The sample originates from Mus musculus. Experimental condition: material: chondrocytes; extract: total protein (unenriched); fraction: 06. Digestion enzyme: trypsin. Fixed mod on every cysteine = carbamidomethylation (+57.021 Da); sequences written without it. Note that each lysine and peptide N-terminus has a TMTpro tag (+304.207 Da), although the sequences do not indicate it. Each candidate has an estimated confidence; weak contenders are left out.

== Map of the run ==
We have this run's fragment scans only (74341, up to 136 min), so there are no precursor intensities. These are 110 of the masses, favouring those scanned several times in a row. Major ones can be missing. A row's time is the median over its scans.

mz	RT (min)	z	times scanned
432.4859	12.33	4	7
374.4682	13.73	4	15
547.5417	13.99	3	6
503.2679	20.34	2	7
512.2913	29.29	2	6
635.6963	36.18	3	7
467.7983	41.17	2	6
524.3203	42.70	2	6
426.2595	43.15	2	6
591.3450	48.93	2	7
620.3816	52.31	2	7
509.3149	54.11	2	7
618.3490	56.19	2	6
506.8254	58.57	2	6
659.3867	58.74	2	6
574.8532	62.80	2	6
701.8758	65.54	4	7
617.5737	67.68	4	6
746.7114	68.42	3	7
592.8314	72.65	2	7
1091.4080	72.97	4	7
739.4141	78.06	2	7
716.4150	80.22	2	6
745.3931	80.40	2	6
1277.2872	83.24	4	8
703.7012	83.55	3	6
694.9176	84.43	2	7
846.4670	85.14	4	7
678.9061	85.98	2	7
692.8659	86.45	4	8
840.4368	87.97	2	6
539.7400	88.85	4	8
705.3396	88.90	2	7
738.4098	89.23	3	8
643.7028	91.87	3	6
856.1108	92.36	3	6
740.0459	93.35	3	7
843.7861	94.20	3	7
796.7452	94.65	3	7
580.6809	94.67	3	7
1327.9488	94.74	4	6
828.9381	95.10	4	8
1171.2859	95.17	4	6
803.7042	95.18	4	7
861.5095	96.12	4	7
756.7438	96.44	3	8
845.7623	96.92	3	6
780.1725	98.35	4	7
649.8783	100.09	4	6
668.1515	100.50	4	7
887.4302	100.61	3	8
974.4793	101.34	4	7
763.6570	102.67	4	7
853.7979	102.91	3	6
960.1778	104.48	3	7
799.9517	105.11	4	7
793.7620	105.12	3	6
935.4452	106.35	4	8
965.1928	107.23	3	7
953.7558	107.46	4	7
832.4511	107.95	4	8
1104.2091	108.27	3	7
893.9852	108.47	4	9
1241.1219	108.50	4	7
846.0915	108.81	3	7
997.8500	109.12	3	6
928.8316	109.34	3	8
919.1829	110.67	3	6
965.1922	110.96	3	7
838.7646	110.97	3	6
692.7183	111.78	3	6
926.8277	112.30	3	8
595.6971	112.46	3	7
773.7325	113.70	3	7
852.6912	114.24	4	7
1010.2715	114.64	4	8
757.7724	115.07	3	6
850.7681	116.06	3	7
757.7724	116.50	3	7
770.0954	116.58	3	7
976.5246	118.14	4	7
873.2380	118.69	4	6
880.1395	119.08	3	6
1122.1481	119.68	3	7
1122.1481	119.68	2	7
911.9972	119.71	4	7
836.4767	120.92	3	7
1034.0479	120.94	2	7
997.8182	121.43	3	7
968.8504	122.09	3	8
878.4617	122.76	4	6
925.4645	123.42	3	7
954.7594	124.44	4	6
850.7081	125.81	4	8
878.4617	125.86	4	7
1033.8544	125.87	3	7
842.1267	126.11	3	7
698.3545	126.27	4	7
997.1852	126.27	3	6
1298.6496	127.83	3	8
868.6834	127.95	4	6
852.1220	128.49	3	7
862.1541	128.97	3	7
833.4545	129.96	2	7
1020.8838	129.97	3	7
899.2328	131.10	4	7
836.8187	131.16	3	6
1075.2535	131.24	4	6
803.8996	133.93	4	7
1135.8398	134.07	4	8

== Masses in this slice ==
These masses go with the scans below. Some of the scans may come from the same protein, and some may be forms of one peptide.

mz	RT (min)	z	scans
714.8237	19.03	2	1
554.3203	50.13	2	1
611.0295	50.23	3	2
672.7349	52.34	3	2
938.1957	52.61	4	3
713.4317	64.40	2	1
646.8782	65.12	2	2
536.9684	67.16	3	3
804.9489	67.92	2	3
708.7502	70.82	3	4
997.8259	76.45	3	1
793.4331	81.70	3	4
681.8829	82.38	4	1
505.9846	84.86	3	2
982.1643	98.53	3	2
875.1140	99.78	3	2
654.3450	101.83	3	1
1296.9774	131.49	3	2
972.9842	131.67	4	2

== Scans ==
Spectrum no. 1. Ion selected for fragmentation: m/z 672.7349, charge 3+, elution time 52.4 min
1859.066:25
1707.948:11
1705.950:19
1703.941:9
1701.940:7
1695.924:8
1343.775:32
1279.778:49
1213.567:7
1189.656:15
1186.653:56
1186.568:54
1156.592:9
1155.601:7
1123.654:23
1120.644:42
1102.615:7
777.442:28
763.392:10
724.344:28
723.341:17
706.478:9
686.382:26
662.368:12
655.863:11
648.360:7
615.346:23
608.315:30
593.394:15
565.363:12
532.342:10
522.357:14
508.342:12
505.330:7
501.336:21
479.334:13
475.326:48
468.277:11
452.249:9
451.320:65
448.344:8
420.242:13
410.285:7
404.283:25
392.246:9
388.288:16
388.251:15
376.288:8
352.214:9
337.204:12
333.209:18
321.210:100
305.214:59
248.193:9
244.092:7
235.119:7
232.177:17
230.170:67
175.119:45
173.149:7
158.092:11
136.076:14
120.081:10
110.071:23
Assignment: SQGADKDLAAK
Reliability: 0.90
Source protein: Microtubule-actin cross-linking factor 1, isoforms 1/2/3/4 (Macf1, Q9QXZ0)
Peaks accounted for: 305.21 -> whole tag, 392.25 -> b1, 451.32 -> y1, 505.33 -> y2-NH3, 522.36 -> y2, 593.39 -> y3, 648.36 -> b4, 655.86 -> b7²⁺, 706.48 -> y4, 763.39 -> b5

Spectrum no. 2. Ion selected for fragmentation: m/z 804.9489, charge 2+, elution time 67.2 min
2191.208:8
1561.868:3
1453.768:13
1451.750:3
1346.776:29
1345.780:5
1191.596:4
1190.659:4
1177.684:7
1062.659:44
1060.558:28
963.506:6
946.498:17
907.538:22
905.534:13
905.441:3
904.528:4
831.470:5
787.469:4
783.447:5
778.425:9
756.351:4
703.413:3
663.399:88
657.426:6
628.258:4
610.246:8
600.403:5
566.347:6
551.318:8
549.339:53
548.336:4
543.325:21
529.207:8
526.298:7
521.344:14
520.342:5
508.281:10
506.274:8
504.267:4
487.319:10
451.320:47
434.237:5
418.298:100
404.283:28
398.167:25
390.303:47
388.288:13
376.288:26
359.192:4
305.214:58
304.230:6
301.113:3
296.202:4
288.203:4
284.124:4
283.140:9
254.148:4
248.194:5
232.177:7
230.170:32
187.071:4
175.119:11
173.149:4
Assignment: LMPGQDPDK
Reliability: 0.99
Source protein: Peptidyl-prolyl cis-trans isomerase FKBP10 (Fkbp10, Q61576)
Peaks accounted for: 283.14 -> int(PGQ), 301.11 -> int(GQD), 305.21 -> whole tag, 390.30 -> a1, 398.17 -> int(PGQD), 418.30 -> b1, 451.32 -> y1, 521.34 -> a2, 548.34 -> y2-H2O, 549.34 -> b2, 566.35 -> y2, 610.25 -> int(PGQDPD), 663.40 -> y3, 703.41 -> b4, 778.43 -> y4, 831.47 -> b5, 946.50 -> b6, 963.51 -> y6, 1060.56 -> y7, 1191.60 -> y8
Another precursor seems to contribute: VM(ox)LGETNPADSKPGTIR (3+), giving 175.12 -> y1, 288.20 -> y2, 543.33 -> y5, 551.32 -> b2, 1062.66 -> y7, 1177.68 -> y8, 1345.78 -> y10

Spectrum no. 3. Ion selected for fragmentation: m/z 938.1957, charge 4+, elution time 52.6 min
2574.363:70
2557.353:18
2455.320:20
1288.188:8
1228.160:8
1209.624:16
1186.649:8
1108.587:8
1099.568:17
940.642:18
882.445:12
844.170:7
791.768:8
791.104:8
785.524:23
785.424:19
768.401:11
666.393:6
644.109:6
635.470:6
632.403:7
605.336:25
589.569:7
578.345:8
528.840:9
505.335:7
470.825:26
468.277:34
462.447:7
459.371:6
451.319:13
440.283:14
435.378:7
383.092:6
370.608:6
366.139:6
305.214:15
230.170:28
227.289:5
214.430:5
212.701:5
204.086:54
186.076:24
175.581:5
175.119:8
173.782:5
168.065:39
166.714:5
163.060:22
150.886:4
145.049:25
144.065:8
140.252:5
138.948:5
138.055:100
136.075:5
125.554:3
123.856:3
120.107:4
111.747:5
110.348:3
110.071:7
Assignment: YHYN(HexNAc2Hex6)GTFEDGKK
Reliability: 0.90
Source protein: Peptidyl-prolyl cis-trans isomerase FKBP10 (Fkbp10, Q61576)
Peaks accounted for: 110.07 -> H immonium, 136.08 -> Y immonium, 138.06 -> HexNAc fragment, 144.07 -> HexNAc fragment, 168.07 -> HexNAc-2H2O, 186.08 -> HexNAc-H2O, 204.09 -> HexNAc, 305.21 -> whole tag, 366.14 -> HexHexNAc, 440.28 -> a1, 451.32 -> y1, 468.28 -> b1, 470.83 -> y3²⁺, 605.34 -> b2, 666.39 -> y6²⁺, 768.40 -> b3, 791.10 -> Y0³⁺, 882.45 -> b4, 940.64 -> y3, 2574.36 -> Y1

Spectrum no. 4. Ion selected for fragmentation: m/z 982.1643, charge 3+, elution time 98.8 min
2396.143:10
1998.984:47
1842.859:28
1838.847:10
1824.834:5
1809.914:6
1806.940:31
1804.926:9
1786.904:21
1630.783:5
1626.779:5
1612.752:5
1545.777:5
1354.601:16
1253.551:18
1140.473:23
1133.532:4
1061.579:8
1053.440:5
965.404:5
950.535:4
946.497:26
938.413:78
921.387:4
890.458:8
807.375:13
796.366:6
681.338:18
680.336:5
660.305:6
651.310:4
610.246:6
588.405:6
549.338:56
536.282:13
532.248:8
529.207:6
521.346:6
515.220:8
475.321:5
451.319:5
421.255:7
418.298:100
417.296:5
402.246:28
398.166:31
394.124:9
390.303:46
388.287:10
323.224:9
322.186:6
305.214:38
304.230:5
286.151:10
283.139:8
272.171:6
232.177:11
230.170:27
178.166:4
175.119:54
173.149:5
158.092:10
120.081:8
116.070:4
Relative to scan 2, the neutral mass is about 1335.59 Da heavier. Shared peaks include scan 2's b1, b2 and b6. Shifted by that mass: scan 2's y1 to 1786.90 (y12 here), y3 to 1998.98 (y14 here), y7 to 2396.14 (y18 here).
Assignment: LMPGQDPDKTISDMFQNQDR
Reliability: 0.99
Source protein: Peptidyl-prolyl cis-trans isomerase FKBP10 (Fkbp10, Q61576)
Peaks accounted for: 120.08 -> F immonium, 158.09 -> y1-NH3, 175.12 -> y1, 283.14 -> int(PGQ), 305.21 -> whole tag, 390.30 -> a1, 398.17 -> int(PGQD), 418.30 -> b1, 515.22 -> y4-NH3, 521.35 -> a2, 532.25 -> y4, 549.34 -> b2, 610.25 -> int(PGQDPD), 660.31 -> y5, 807.38 -> y6, 921.39 -> y7-NH3, 938.41 -> y7, 946.50 -> b6, 1053.44 -> y8, 1140.47 -> y9, 1253.55 -> y10, 1354.60 -> y11, 1786.90 -> y12, 1998.98 -> y14, 2396.14 -> y18

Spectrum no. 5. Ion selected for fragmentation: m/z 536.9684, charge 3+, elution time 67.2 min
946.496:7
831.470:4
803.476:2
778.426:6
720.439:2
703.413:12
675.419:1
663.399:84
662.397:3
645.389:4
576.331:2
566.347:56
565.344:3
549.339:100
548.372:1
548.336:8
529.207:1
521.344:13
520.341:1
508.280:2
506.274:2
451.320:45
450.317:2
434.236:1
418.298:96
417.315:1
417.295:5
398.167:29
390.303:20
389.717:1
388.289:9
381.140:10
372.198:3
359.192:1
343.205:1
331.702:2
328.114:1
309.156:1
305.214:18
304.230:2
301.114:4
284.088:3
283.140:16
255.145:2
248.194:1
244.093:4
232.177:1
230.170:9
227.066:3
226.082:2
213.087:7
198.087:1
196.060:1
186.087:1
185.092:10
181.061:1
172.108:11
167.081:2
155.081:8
Same neutral mass as scan 2, at another charge and at about the same time. Shared peaks include scan 2's b2, b4, b5, b6, y1, y2, y3 and y4.
Assignment: LMPGQDPDK
Reliability: 0.99
Source protein: Peptidyl-prolyl cis-trans isomerase FKBP10 (Fkbp10, Q61576)
Peaks accounted for: 155.08 -> int(PG), 185.09 -> int(DP-CO), 186.09 -> int(GQ), 213.09 -> int(DP), 244.09 -> int(QD), 283.14 -> int(PGQ), 301.11 -> int(GQD), 305.21 -> whole tag, 328.11 -> int(DPD), 389.72 -> y4²⁺, 390.30 -> a1, 398.17 -> int(PGQD), 418.30 -> b1, 451.32 -> y1, 521.34 -> a2, 548.34 -> y2-H2O, 549.34 -> b2, 566.35 -> y2, 645.39 -> y3-H2O, 663.40 -> y3, 675.42 -> a4, 703.41 -> b4, 778.43 -> y4, 803.48 -> a5, 831.47 -> b5, 946.50 -> b6

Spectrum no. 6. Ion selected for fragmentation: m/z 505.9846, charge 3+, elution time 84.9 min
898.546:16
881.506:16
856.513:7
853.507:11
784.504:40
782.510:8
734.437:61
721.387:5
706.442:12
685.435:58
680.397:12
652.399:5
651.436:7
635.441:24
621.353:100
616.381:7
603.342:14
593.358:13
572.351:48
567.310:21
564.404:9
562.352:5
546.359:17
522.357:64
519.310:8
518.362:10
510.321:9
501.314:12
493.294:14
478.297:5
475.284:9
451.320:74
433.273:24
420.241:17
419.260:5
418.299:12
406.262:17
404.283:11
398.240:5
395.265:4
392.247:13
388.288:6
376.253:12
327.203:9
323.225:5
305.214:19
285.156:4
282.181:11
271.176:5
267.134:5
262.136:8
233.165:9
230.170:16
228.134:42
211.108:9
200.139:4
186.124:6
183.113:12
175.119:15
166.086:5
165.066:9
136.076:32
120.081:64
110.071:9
Assignment: TSQIFLAK
Reliability: 0.99
Source protein: Microtubule-actin cross-linking factor 1, isoforms 1/2/3/4 (Macf1, Q9QXZ0)
Peaks accounted for: 120.08 -> F immonium, 305.21 -> whole tag, 406.26 -> b1, 451.32 -> y1, 475.28 -> b2-H2O, 493.29 -> b2, 522.36 -> y2, 593.36 -> a3, 603.34 -> b3-H2O, 621.35 -> b3, 635.44 -> y3, 706.44 -> a4, 734.44 -> b4, 782.51 -> y4, 853.51 -> a5, 881.51 -> b5

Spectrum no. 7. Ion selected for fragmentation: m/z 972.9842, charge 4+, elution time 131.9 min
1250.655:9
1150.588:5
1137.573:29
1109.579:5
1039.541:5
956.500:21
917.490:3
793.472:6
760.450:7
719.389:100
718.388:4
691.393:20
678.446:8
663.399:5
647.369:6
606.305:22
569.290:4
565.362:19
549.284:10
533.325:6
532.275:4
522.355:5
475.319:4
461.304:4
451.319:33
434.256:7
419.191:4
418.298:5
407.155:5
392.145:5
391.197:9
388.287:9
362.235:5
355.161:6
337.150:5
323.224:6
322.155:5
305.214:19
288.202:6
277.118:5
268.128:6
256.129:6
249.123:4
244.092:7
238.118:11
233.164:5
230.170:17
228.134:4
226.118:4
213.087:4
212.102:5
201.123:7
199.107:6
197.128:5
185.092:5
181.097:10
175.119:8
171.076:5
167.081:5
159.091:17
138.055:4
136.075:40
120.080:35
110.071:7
Assignment: EDGLPTGYLFVWYQDPSTSLFEDMDLNK
Reliability: 0.90
Source protein: Peptidyl-prolyl cis-trans isomerase FKBP10 (Fkbp10, Q61576)
Peaks accounted for: 120.08 -> F immonium, 136.08 -> Y immonium, 159.09 -> W immonium, 167.08 -> int(PS-H2O), 181.10 -> int(PT-H2O), 185.09 -> int(PS), 199.11 -> int(PT), 201.12 -> int(SL), 213.09 -> int(DP), 228.13 -> int(LN), 238.12 -> int(PTG-H2O), 244.09 -> int(QD), 249.12 -> int(FE-CO), 256.13 -> int(PTG), 277.12 -> int(FE), 305.21 -> whole tag, 392.15 -> int(FED), 407.16 -> int(YQD), 419.19 -> int(PTGY), 434.26 -> b1, 451.32 -> y1, 532.28 -> int(PTGYL), 549.28 -> b2, 565.36 -> y2, 606.31 -> b3, 678.45 -> y3, 691.39 -> a4, 719.39 -> b4, 793.47 -> y4, 917.49 -> b6, 956.50 -> b7-H2O, 1039.54 -> y6, 1109.58 -> a8, 1137.57 -> b8, 1250.66 -> b9

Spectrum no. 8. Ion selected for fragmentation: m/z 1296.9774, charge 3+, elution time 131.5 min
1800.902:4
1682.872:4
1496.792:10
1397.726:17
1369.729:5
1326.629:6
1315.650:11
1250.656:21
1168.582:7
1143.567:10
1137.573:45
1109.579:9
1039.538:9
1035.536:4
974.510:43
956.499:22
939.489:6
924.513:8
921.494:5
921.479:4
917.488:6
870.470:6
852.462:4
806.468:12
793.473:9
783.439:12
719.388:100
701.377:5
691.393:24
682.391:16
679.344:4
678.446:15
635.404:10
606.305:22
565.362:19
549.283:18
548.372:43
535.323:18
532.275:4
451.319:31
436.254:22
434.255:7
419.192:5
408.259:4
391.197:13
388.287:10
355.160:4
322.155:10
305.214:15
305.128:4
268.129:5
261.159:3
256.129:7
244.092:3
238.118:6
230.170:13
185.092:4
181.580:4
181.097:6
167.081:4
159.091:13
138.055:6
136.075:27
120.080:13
The same neutral mass as scan 7, at another charge and at about the same time. The peaks in common include that scan's b6, b8, b9, y1, y2, y3, y4 and y6.
Assignment: EDGLPTGYLFVWYQDPSTSLFEDMDLNK
Reliability: 0.99
Source protein: Peptidyl-prolyl cis-trans isomerase FKBP10 (Fkbp10, Q61576)
Peaks accounted for: 120.08 -> F immonium, 136.08 -> Y immonium, 159.09 -> W immonium, 167.08 -> int(PS-H2O), 185.09 -> int(PS), 238.12 -> int(PTG-H2O), 244.09 -> int(QD), 256.13 -> int(PTG), 261.16 -> int(LF), 305.21 -> whole tag, 419.19 -> int(PTGY), 434.26 -> b1, 451.32 -> y1, 532.28 -> int(PTGYL), 549.28 -> b2, 565.36 -> y2, 606.31 -> b3, 678.45 -> y3, 679.34 -> int(PTGYLF), 691.39 -> a4, 701.38 -> b4-H2O, 719.39 -> b4, 793.47 -> y4, 917.49 -> b6, 924.51 -> y5, 956.50 -> b7-H2O, 974.51 -> b7, 1039.54 -> y6, 1109.58 -> a8, 1137.57 -> b8, 1168.58 -> y7, 1250.66 -> b9, 1315.65 -> y8, 1369.73 -> a10, 1397.73 -> b10, 1496.79 -> b11, 1682.87 -> b12, 1800.90 -> y13

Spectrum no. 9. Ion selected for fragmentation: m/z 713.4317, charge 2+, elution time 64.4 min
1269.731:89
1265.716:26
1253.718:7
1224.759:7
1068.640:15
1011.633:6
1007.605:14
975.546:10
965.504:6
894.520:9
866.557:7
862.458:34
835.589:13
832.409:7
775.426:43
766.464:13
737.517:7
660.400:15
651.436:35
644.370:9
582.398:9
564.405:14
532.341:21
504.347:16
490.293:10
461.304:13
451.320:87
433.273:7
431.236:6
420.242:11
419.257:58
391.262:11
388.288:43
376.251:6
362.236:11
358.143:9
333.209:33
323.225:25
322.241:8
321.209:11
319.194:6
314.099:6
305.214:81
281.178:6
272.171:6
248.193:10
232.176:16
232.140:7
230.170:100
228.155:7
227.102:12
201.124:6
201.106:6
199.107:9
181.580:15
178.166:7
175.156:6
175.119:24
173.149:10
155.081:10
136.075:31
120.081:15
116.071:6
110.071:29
Assignment: NLQDSIK
Reliability: 0.99
Source protein: Microtubule-actin cross-linking factor 1, isoforms 1/2/3/4 (Macf1, Q9QXZ0)
Peaks accounted for: 305.21 -> whole tag, 391.26 -> a1, 419.26 -> b1, 451.32 -> y1, 504.35 -> a2, 532.34 -> b2, 564.41 -> y2, 651.44 -> y3, 660.40 -> b3, 766.46 -> y4, 775.43 -> b4, 862.46 -> b5, 894.52 -> y5, 975.55 -> b6, 1007.61 -> y6

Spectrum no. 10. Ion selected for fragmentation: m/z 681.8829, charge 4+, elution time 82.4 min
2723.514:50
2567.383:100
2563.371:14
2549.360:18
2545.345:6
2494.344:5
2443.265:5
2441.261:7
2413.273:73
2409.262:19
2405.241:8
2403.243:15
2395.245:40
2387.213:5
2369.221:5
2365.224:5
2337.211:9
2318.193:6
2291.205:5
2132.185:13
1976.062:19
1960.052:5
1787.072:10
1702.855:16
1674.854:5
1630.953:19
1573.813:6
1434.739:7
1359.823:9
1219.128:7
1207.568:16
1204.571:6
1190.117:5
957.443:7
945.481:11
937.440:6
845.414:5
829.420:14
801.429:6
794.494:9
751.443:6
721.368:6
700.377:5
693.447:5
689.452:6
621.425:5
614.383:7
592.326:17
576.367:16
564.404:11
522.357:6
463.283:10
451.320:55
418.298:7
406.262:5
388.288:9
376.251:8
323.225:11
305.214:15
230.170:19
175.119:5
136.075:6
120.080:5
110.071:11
Assignment: ATDETDRDIIREPLTELK at M+1
Reliability: 0.99
Source protein: Microtubule-actin cross-linking factor 1, isoforms 1/2/3/4 (Macf1, Q9QXZ0)
Peaks accounted for: 305.21 -> whole tag, 376.25 -> b1, 451.32 -> y1, 564.40 -> y2, 592.33 -> b3, 693.45 -> y3, 721.37 -> b4, 794.49 -> y4, 937.44 -> b6, 1434.74 -> b10, 1573.81 -> b11-NH3, 1702.86 -> b12-NH3, 1787.07 -> y12, 2132.19 -> y15, 2723.51 -> p

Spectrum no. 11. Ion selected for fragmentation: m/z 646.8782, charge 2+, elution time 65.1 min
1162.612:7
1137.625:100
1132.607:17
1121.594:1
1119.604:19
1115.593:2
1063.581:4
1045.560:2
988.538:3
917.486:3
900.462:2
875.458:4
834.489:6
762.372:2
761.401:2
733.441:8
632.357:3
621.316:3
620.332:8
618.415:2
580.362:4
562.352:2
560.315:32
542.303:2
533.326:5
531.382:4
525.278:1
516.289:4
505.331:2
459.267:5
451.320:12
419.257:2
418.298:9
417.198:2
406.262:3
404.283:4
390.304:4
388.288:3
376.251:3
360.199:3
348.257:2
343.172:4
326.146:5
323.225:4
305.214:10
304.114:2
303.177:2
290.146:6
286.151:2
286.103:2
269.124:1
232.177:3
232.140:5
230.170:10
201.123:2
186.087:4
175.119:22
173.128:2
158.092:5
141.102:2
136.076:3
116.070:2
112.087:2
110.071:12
Assignment: LISDTVGQR
Reliability: 0.99
Source protein: Microtubule-actin cross-linking factor 1, isoforms 1/2/3/4 (Macf1, Q9QXZ0)
Peaks accounted for: 112.09 -> R-NH3 immonium, 158.09 -> y1-NH3, 175.12 -> y1, 286.10 -> int(SDT-H2O), 286.15 -> y2-NH3, 303.18 -> y2, 304.11 -> int(SDT), 305.21 -> whole tag, 343.17 -> y3-NH3, 360.20 -> y3, 390.30 -> a1, 417.20 -> int(ISDT), 418.30 -> b1, 459.27 -> y4, 531.38 -> b2, 542.30 -> y5-H2O, 560.32 -> y5, 618.42 -> b3, 733.44 -> b4, 762.37 -> y7, 834.49 -> b5, 875.46 -> y8

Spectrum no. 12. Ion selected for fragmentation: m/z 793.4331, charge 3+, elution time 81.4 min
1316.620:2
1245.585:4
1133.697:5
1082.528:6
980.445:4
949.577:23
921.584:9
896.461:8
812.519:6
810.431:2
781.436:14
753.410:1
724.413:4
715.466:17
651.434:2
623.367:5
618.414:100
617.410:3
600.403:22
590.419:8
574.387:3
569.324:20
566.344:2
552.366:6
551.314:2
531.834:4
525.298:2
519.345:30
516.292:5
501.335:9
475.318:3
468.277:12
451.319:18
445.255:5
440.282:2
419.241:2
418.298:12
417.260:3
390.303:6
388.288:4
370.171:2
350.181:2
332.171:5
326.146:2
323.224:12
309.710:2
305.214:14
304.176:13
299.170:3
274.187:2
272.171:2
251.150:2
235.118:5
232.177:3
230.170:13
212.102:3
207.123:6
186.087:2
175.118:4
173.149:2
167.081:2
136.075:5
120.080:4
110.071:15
Assignment: ITVPPHLAYGEN(deam)GTGDK
Reliability: 0.99
Source protein: Peptidyl-prolyl cis-trans isomerase FKBP10 (Fkbp10, Q61576)
Peaks accounted for: 110.07 -> H immonium, 136.08 -> Y immonium, 207.12 -> int(PH-CO), 235.12 -> int(PH), 251.15 -> int(HL), 305.21 -> whole tag, 332.17 -> int(PPH), 390.30 -> a1, 418.30 -> b1, 419.24 -> int(PHLA), 445.26 -> int(PPHL), 451.32 -> y1, 501.34 -> b2-H2O, 516.29 -> int(PPHLA), 519.35 -> b2, 531.83 -> b7²⁺, 566.34 -> y2, 590.42 -> a3, 600.40 -> b3-H2O, 618.41 -> b3, 623.37 -> y3, 715.47 -> b4, 724.41 -> y4, 781.44 -> y5, 812.52 -> b5, 896.46 -> y6, 921.58 -> a6, 949.58 -> b6, 1082.53 -> y8, 1133.70 -> b8, 1245.59 -> y9, 1316.62 -> y10

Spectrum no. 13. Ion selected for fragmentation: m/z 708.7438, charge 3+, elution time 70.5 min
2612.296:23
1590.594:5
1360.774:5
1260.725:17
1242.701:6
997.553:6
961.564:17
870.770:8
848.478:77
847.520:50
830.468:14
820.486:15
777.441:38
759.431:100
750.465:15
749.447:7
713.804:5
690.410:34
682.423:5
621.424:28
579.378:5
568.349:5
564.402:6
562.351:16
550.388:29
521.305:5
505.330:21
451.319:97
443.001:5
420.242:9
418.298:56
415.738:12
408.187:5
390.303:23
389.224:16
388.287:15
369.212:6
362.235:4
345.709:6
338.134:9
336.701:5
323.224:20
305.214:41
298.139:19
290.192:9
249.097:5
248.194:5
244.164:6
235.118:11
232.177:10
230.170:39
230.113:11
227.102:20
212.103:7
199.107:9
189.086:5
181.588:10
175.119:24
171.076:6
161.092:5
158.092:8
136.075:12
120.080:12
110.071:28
Assignment: LSGQSAISTQPEAVK
Reliability: 0.99
Source protein: Microtubule-actin cross-linking factor 1, isoforms 1/2/3/4 (Macf1, Q9QXZ0)
Peaks accounted for: 161.09 -> int(ST-CO), 171.08 -> int(ST-H2O), 189.09 -> int(ST), 199.11 -> int(PE-CO), 212.10 -> int(TQ-H2O), 227.10 -> int(PE), 230.11 -> int(TQ), 298.14 -> int(PEA), 305.21 -> whole tag, 390.30 -> a1, 418.30 -> b1, 451.32 -> y1, 505.33 -> b2, 550.39 -> y2, 562.35 -> b3, 621.42 -> y3, 690.41 -> b4, 749.45 -> a5, 750.47 -> y4, 759.43 -> b5-H2O, 777.44 -> b5, 820.49 -> a6, 830.47 -> b6-H2O, 847.52 -> y5, 848.48 -> b6, 961.56 -> b7

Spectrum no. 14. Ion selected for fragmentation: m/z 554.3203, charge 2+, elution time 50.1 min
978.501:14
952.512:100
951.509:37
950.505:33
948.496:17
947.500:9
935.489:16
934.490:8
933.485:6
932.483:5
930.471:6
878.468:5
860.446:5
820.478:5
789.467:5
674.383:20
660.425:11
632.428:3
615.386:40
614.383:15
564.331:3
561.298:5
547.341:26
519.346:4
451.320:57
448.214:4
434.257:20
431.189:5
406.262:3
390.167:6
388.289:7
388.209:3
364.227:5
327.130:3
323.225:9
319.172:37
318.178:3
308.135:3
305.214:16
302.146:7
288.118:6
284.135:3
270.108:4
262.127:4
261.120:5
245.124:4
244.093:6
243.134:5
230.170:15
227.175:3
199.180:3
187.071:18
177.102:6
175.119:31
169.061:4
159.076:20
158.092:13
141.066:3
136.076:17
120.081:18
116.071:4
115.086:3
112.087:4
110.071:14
Assignment: ELIEGSR
Reliability: 0.99
Source protein: Microtubule-actin cross-linking factor 1, isoforms 1/2/3/4 (Macf1, Q9QXZ0) (or a close relative)
Peaks accounted for: 112.09 -> R-NH3 immonium, 158.09 -> y1-NH3, 175.12 -> y1, 245.12 -> y2-NH3, 302.15 -> y3-NH3, 305.21 -> whole tag, 319.17 -> y3, 406.26 -> a1, 431.19 -> y4-NH3, 434.26 -> b1, 448.21 -> y4, 519.35 -> a2, 547.34 -> b2, 561.30 -> y5, 632.43 -> a3, 660.43 -> b3, 674.38 -> y6, 789.47 -> b4

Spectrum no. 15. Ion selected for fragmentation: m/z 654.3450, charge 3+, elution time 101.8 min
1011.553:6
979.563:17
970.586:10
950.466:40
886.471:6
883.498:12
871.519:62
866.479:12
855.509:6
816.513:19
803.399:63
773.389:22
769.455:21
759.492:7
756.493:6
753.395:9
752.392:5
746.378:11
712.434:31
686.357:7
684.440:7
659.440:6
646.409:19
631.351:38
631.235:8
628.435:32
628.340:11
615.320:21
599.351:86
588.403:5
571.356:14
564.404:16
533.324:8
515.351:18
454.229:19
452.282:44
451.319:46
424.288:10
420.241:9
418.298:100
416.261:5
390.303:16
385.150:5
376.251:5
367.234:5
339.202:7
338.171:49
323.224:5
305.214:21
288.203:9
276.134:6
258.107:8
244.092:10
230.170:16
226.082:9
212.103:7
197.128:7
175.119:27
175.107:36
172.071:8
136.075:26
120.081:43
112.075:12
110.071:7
Assignment: FFLGNQFGDSQQLR
Reliability: 0.99
Source protein: Microtubule-actin cross-linking factor 1, isoforms 1/2/3/4 (Macf1, Q9QXZ0) (or a close relative)
Peaks accounted for: 120.08 -> F immonium, 175.12 -> y1, 288.20 -> y2, 305.21 -> whole tag, 416.26 -> y3, 424.29 -> a1, 452.28 -> b1, 571.36 -> a2, 599.35 -> b2, 631.35 -> y5, 684.44 -> a3, 712.43 -> b3, 746.38 -> y6, 769.46 -> b4, 803.40 -> y7, 855.51 -> a5, 866.48 -> b5-NH3, 883.50 -> b5, 950.47 -> y8, 1011.55 -> b6

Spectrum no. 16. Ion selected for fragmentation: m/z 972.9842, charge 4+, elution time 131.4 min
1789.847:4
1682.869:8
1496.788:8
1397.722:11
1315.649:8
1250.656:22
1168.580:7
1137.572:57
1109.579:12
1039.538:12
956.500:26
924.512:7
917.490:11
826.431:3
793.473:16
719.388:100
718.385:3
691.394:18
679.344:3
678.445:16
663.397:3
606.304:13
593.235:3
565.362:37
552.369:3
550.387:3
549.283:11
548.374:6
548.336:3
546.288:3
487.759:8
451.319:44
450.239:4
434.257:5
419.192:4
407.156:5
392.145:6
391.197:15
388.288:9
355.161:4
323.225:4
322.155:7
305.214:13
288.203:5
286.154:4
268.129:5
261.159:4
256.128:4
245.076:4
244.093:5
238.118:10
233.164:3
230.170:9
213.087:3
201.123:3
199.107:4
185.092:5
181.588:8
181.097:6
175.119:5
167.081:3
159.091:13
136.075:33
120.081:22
Same precursor as scan 7 and at about the same time. Recurring here: that scan's b6, b8, b9, y1, y2, y3, y4 and y6.
Assignment: EDGLPTGYLFVWYQDPSTSLFEDMDLNK
Reliability: 0.99
Source protein: Peptidyl-prolyl cis-trans isomerase FKBP10 (Fkbp10, Q61576)
Peaks accounted for: 120.08 -> F immonium, 136.08 -> Y immonium, 159.09 -> W immonium, 167.08 -> int(PS-H2O), 181.10 -> int(PT-H2O), 185.09 -> int(PS), 199.11 -> int(PT), 201.12 -> int(SL), 213.09 -> int(DP), 233.16 -> int(LF-CO), 238.12 -> int(PTG-H2O), 244.09 -> int(QD), 245.08 -> int(ED), 256.13 -> int(PTG), 261.16 -> int(LF), 286.15 -> int(VW), 305.21 -> whole tag, 392.15 -> int(FED), 407.16 -> int(YQD), 419.19 -> int(PTGY), 434.26 -> b1, 451.32 -> y1, 548.34 -> y2-NH3, 549.28 -> b2, 565.36 -> y2, 593.24 -> int(WYQD), 606.30 -> b3, 678.45 -> y3, 679.34 -> int(PTGYLF), 691.39 -> a4, 719.39 -> b4, 793.47 -> y4, 917.49 -> b6, 924.51 -> y5, 956.50 -> b7-H2O, 1039.54 -> y6, 1109.58 -> a8, 1137.57 -> b8, 1168.58 -> y7, 1250.66 -> b9, 1315.65 -> y8, 1397.72 -> b10, 1496.79 -> b11, 1682.87 -> b12

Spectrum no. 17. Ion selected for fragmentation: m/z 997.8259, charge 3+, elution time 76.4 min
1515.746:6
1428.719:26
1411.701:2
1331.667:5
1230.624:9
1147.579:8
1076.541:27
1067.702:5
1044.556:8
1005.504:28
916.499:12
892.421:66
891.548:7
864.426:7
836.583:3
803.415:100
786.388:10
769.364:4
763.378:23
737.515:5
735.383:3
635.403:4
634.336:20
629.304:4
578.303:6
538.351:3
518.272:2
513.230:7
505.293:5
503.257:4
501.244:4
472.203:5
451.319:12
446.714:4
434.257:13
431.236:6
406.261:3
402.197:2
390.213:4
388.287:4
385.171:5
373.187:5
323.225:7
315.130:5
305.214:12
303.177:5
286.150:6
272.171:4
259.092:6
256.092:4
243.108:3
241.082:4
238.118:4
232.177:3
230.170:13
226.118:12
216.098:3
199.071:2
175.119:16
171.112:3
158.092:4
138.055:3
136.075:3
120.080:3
Assignment: EAEEELAASGGQSPTGEQIPQFQQR
Reliability: 0.99
Source protein: Microtubule-actin cross-linking factor 1, isoforms 1/2/3/4 (Macf1, Q9QXZ0)
Peaks accounted for: 120.08 -> F immonium, 158.09 -> y1-NH3, 175.12 -> y1, 216.10 -> int(QS), 226.12 -> int(PQ), 241.08 -> int(EE-H2O), 243.11 -> int(GGQ), 259.09 -> int(EE), 286.15 -> y2-NH3, 303.18 -> y2, 305.21 -> whole tag, 315.13 -> int(GEQ), 373.19 -> int(PQF), 385.17 -> int(PTGE), 406.26 -> a1, 431.24 -> y3, 434.26 -> b1, 501.24 -> int(PQFQ), 505.29 -> b2, 513.23 -> int(PTGEQ), 578.30 -> y4, 629.30 -> int(PQFQQ), 634.34 -> b3, 735.38 -> a4, 763.38 -> b4, 786.39 -> y6-NH3, 803.42 -> y6, 864.43 -> a5, 892.42 -> b5, 916.50 -> y7, 1005.50 -> b6, 1044.56 -> y8, 1076.54 -> b7, 1147.58 -> b8, 1230.62 -> y10, 1331.67 -> y11, 1411.70 -> y12-NH3, 1428.72 -> y12, 1515.75 -> y13

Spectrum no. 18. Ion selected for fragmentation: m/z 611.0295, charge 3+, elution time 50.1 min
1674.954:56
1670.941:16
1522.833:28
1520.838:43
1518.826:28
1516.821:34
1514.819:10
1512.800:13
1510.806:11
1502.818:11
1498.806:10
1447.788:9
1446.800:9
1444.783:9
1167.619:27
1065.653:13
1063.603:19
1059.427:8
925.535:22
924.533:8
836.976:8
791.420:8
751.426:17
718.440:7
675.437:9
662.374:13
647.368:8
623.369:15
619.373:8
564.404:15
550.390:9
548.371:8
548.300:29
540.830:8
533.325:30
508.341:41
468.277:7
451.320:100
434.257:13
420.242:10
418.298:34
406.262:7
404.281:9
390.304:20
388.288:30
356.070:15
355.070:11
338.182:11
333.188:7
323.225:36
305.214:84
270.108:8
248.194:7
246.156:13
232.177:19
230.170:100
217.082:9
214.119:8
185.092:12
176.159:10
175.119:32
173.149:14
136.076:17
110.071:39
Assignment: IDKDQDGK
Reliability: 0.99
Source protein: Microtubule-actin cross-linking factor 1, isoforms 1/2/3/4 (Macf1, Q9QXZ0) (or a close relative)
Peaks accounted for: 305.21 -> whole tag, 390.30 -> a1, 418.30 -> b1, 451.32 -> y1, 508.34 -> y2, 533.33 -> b2, 540.83 -> b4²⁺, 623.37 -> y3, 662.37 -> b6²⁺, 751.43 -> y4, 791.42 -> int(DKDQ)

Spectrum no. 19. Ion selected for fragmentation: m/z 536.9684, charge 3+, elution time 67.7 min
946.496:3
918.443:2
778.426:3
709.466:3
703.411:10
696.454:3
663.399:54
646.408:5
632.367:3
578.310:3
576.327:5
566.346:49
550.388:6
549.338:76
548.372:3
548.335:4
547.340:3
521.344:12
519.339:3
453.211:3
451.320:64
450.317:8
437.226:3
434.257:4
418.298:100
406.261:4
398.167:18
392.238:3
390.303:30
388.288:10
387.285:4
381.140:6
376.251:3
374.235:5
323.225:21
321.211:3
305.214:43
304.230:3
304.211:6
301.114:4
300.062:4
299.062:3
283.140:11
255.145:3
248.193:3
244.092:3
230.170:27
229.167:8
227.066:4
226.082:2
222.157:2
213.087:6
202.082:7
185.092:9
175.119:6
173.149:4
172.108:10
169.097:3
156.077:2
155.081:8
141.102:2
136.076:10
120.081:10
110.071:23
The same precursor as scan 5. The peaks in common include scan 5's b1, b2, b4, b6, y1, y2, y3 and y4.
Assignment: LMPGQDPDK
Reliability: 0.99
Source protein: Peptidyl-prolyl cis-trans isomerase FKBP10 (Fkbp10, Q61576)
Peaks accounted for: 155.08 -> int(PG), 185.09 -> int(DP-CO), 213.09 -> int(DP), 244.09 -> int(QD), 283.14 -> int(PGQ), 301.11 -> int(GQD), 305.21 -> whole tag, 390.30 -> a1, 398.17 -> int(PGQD), 418.30 -> b1, 451.32 -> y1, 521.34 -> a2, 548.34 -> y2-H2O, 549.34 -> b2, 566.35 -> y2, 663.40 -> y3, 703.41 -> b4, 778.43 -> y4, 946.50 -> b6

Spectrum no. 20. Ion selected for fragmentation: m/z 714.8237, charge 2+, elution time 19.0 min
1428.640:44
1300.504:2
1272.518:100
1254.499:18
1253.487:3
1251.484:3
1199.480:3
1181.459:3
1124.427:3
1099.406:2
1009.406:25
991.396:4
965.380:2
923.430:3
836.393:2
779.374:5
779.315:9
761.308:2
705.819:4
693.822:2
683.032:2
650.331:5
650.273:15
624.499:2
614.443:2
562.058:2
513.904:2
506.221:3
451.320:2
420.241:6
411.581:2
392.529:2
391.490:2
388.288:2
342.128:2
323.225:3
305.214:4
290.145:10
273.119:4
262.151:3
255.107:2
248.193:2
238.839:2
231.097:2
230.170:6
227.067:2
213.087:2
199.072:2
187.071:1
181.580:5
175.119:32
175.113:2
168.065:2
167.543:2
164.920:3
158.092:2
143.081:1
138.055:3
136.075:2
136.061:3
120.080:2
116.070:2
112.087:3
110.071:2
Assignment: DTEEGSSEDR
Reliability: 0.99
Source protein: Microtubule-actin cross-linking factor 1, isoforms 1/2/3/4 (Macf1, Q9QXZ0)
Peaks accounted for: 112.09 -> R-NH3 immonium, 158.09 -> y1-NH3, 175.12 -> y1, 273.12 -> y2-NH3, 290.15 -> y2, 305.21 -> whole tag, 420.24 -> b1, 506.22 -> y4, 650.27 -> y6, 650.33 -> b3, 705.82 -> p-H2O²⁺, 761.31 -> y7-H2O, 779.32 -> y7, 779.37 -> b4, 836.39 -> b5, 923.43 -> b6, 991.40 -> y9-H2O, 1009.41 -> y9, 1428.64 -> p

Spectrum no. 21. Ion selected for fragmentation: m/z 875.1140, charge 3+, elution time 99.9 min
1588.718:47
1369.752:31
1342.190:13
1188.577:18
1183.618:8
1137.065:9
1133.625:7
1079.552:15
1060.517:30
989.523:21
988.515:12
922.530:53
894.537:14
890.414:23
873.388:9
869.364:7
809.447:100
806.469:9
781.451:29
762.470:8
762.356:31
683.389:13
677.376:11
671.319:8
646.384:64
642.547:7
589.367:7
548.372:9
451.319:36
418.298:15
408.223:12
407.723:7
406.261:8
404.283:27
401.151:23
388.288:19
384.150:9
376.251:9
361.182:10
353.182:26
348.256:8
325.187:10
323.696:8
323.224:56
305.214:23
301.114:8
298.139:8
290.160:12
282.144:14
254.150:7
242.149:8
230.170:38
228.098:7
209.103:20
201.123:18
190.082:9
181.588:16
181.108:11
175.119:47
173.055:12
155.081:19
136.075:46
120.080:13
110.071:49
Assignment: VGQGYIIPGMDQGLQGACIGER
Reliability: 0.99
Source protein: Peptidyl-prolyl cis-trans isomerase FKBP10 (Fkbp10, Q61576)
Peaks accounted for: 136.08 -> Y immonium, 175.12 -> y1, 301.11 -> int(DQG), 305.21 -> whole tag, 361.18 -> y3, 401.15 -> int(PGMD), 404.28 -> b1, 589.37 -> b3, 646.38 -> b4, 762.36 -> y7, 781.45 -> a5, 809.45 -> b5, 873.39 -> y8-NH3, 890.41 -> y8, 894.54 -> a6, 922.53 -> b6, 1060.52 -> y10, 1188.58 -> y11, 1588.72 -> y15

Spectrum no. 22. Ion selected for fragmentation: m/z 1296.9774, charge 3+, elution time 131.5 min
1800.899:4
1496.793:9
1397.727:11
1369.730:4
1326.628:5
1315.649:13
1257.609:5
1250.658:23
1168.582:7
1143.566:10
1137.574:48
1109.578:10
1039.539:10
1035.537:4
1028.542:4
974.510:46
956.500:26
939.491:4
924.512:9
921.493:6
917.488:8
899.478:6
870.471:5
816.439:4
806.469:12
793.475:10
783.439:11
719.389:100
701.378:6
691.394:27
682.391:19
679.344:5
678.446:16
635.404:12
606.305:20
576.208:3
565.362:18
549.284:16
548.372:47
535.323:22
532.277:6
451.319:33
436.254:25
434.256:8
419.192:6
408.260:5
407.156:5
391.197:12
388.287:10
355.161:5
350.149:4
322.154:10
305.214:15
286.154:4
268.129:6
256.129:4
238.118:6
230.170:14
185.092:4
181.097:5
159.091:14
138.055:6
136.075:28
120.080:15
Same precursor as scan 8 and at about the same time. Recurring here: that scan's y2, y3, y4, y5, y6, y7, y8 and y13.
Assignment: EDGLPTGYLFVWYQDPSTSLFEDMDLNK
Reliability: 0.99
Source protein: Peptidyl-prolyl cis-trans isomerase FKBP10 (Fkbp10, Q61576)
Peaks accounted for: 120.08 -> F immonium, 136.08 -> Y immonium, 159.09 -> W immonium, 185.09 -> int(PS), 238.12 -> int(PTG-H2O), 256.13 -> int(PTG), 286.15 -> int(VW), 305.21 -> whole tag, 322.15 -> int(WY-CO), 350.15 -> int(WY), 407.16 -> int(YQD), 419.19 -> int(PTGY), 434.26 -> b1, 451.32 -> y1, 532.28 -> int(PTGYL), 549.28 -> b2, 565.36 -> y2, 606.31 -> b3, 678.45 -> y3, 679.34 -> int(PTGYLF), 691.39 -> a4, 701.38 -> b4-H2O, 719.39 -> b4, 793.48 -> y4, 816.44 -> b5, 899.48 -> b6-H2O, 917.49 -> b6, 924.51 -> y5, 956.50 -> b7-H2O, 974.51 -> b7, 1039.54 -> y6, 1109.58 -> a8, 1137.57 -> b8, 1168.58 -> y7, 1250.66 -> b9, 1315.65 -> y8, 1369.73 -> a10, 1397.73 -> b10, 1496.79 -> b11, 1800.90 -> y13

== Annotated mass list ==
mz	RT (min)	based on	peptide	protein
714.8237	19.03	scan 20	DTEEGSSEDR	Macf1
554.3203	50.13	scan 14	ELIEGSR	Macf1 (or a close relative)
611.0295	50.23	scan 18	IDKDQDGK	Macf1 (or a close relative)
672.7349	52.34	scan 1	SQGADKDLAAK	Macf1
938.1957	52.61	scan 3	YHYN(HexNAc2Hex6)GTFEDGKK	Fkbp10
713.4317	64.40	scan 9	NLQDSIK	Macf1
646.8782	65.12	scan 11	LISDTVGQR	Macf1
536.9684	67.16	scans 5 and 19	LMPGQDPDK	Fkbp10
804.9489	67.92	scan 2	LMPGQDPDK	Fkbp10
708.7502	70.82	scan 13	LSGQSAISTQPEAVK	Macf1
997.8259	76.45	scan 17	EAEEELAASGGQSPTGEQIPQFQQR	Macf1
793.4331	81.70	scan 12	ITVPPHLAYGEN(deam)GTGDK	Fkbp10
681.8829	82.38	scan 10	ATDETDRDIIREPLTELK at M+1	Macf1
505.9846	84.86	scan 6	TSQIFLAK	Macf1
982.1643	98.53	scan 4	LMPGQDPDKTISDMFQNQDR	Fkbp10
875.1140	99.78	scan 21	VGQGYIIPGMDQGLQGACIGER	Fkbp10
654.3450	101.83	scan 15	FFLGNQFGDSQQLR	Macf1 (or a close relative)
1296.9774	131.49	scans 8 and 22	EDGLPTGYLFVWYQDPSTSLFEDMDLNK	Fkbp10
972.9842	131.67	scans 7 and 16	EDGLPTGYLFVWYQDPSTSLFEDMDLNK	Fkbp10

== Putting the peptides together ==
- Scans 1, 6, 9, 10, 11, 13, 14, 15, 17, 18 and 20: 11 peptides of Microtubule-actin cross-linking factor 1, isoforms 1/2/3/4 (Macf1, Q9QXZ0). These scans cover residues 804-810, 1487-1494, 3215-3224, 4670-4684, 5539-5563, 5613-5621, 5918-5928, 6140-6157, 6683-6689, 7013-7020 and 7111-7124 of its 7354 residues. 3 of the peptides could also come from a close relative.
- Scans 2, 3, 4, 5, 7, 8, 12, 16, 19, 21 and 22: 6 peptides of Peptidyl-prolyl cis-trans isomerase FKBP10 (Fkbp10, Q61576). These scans cover residues 66-77, 316-337, 340-356, 485-512 and 536-555 of its 581 residues.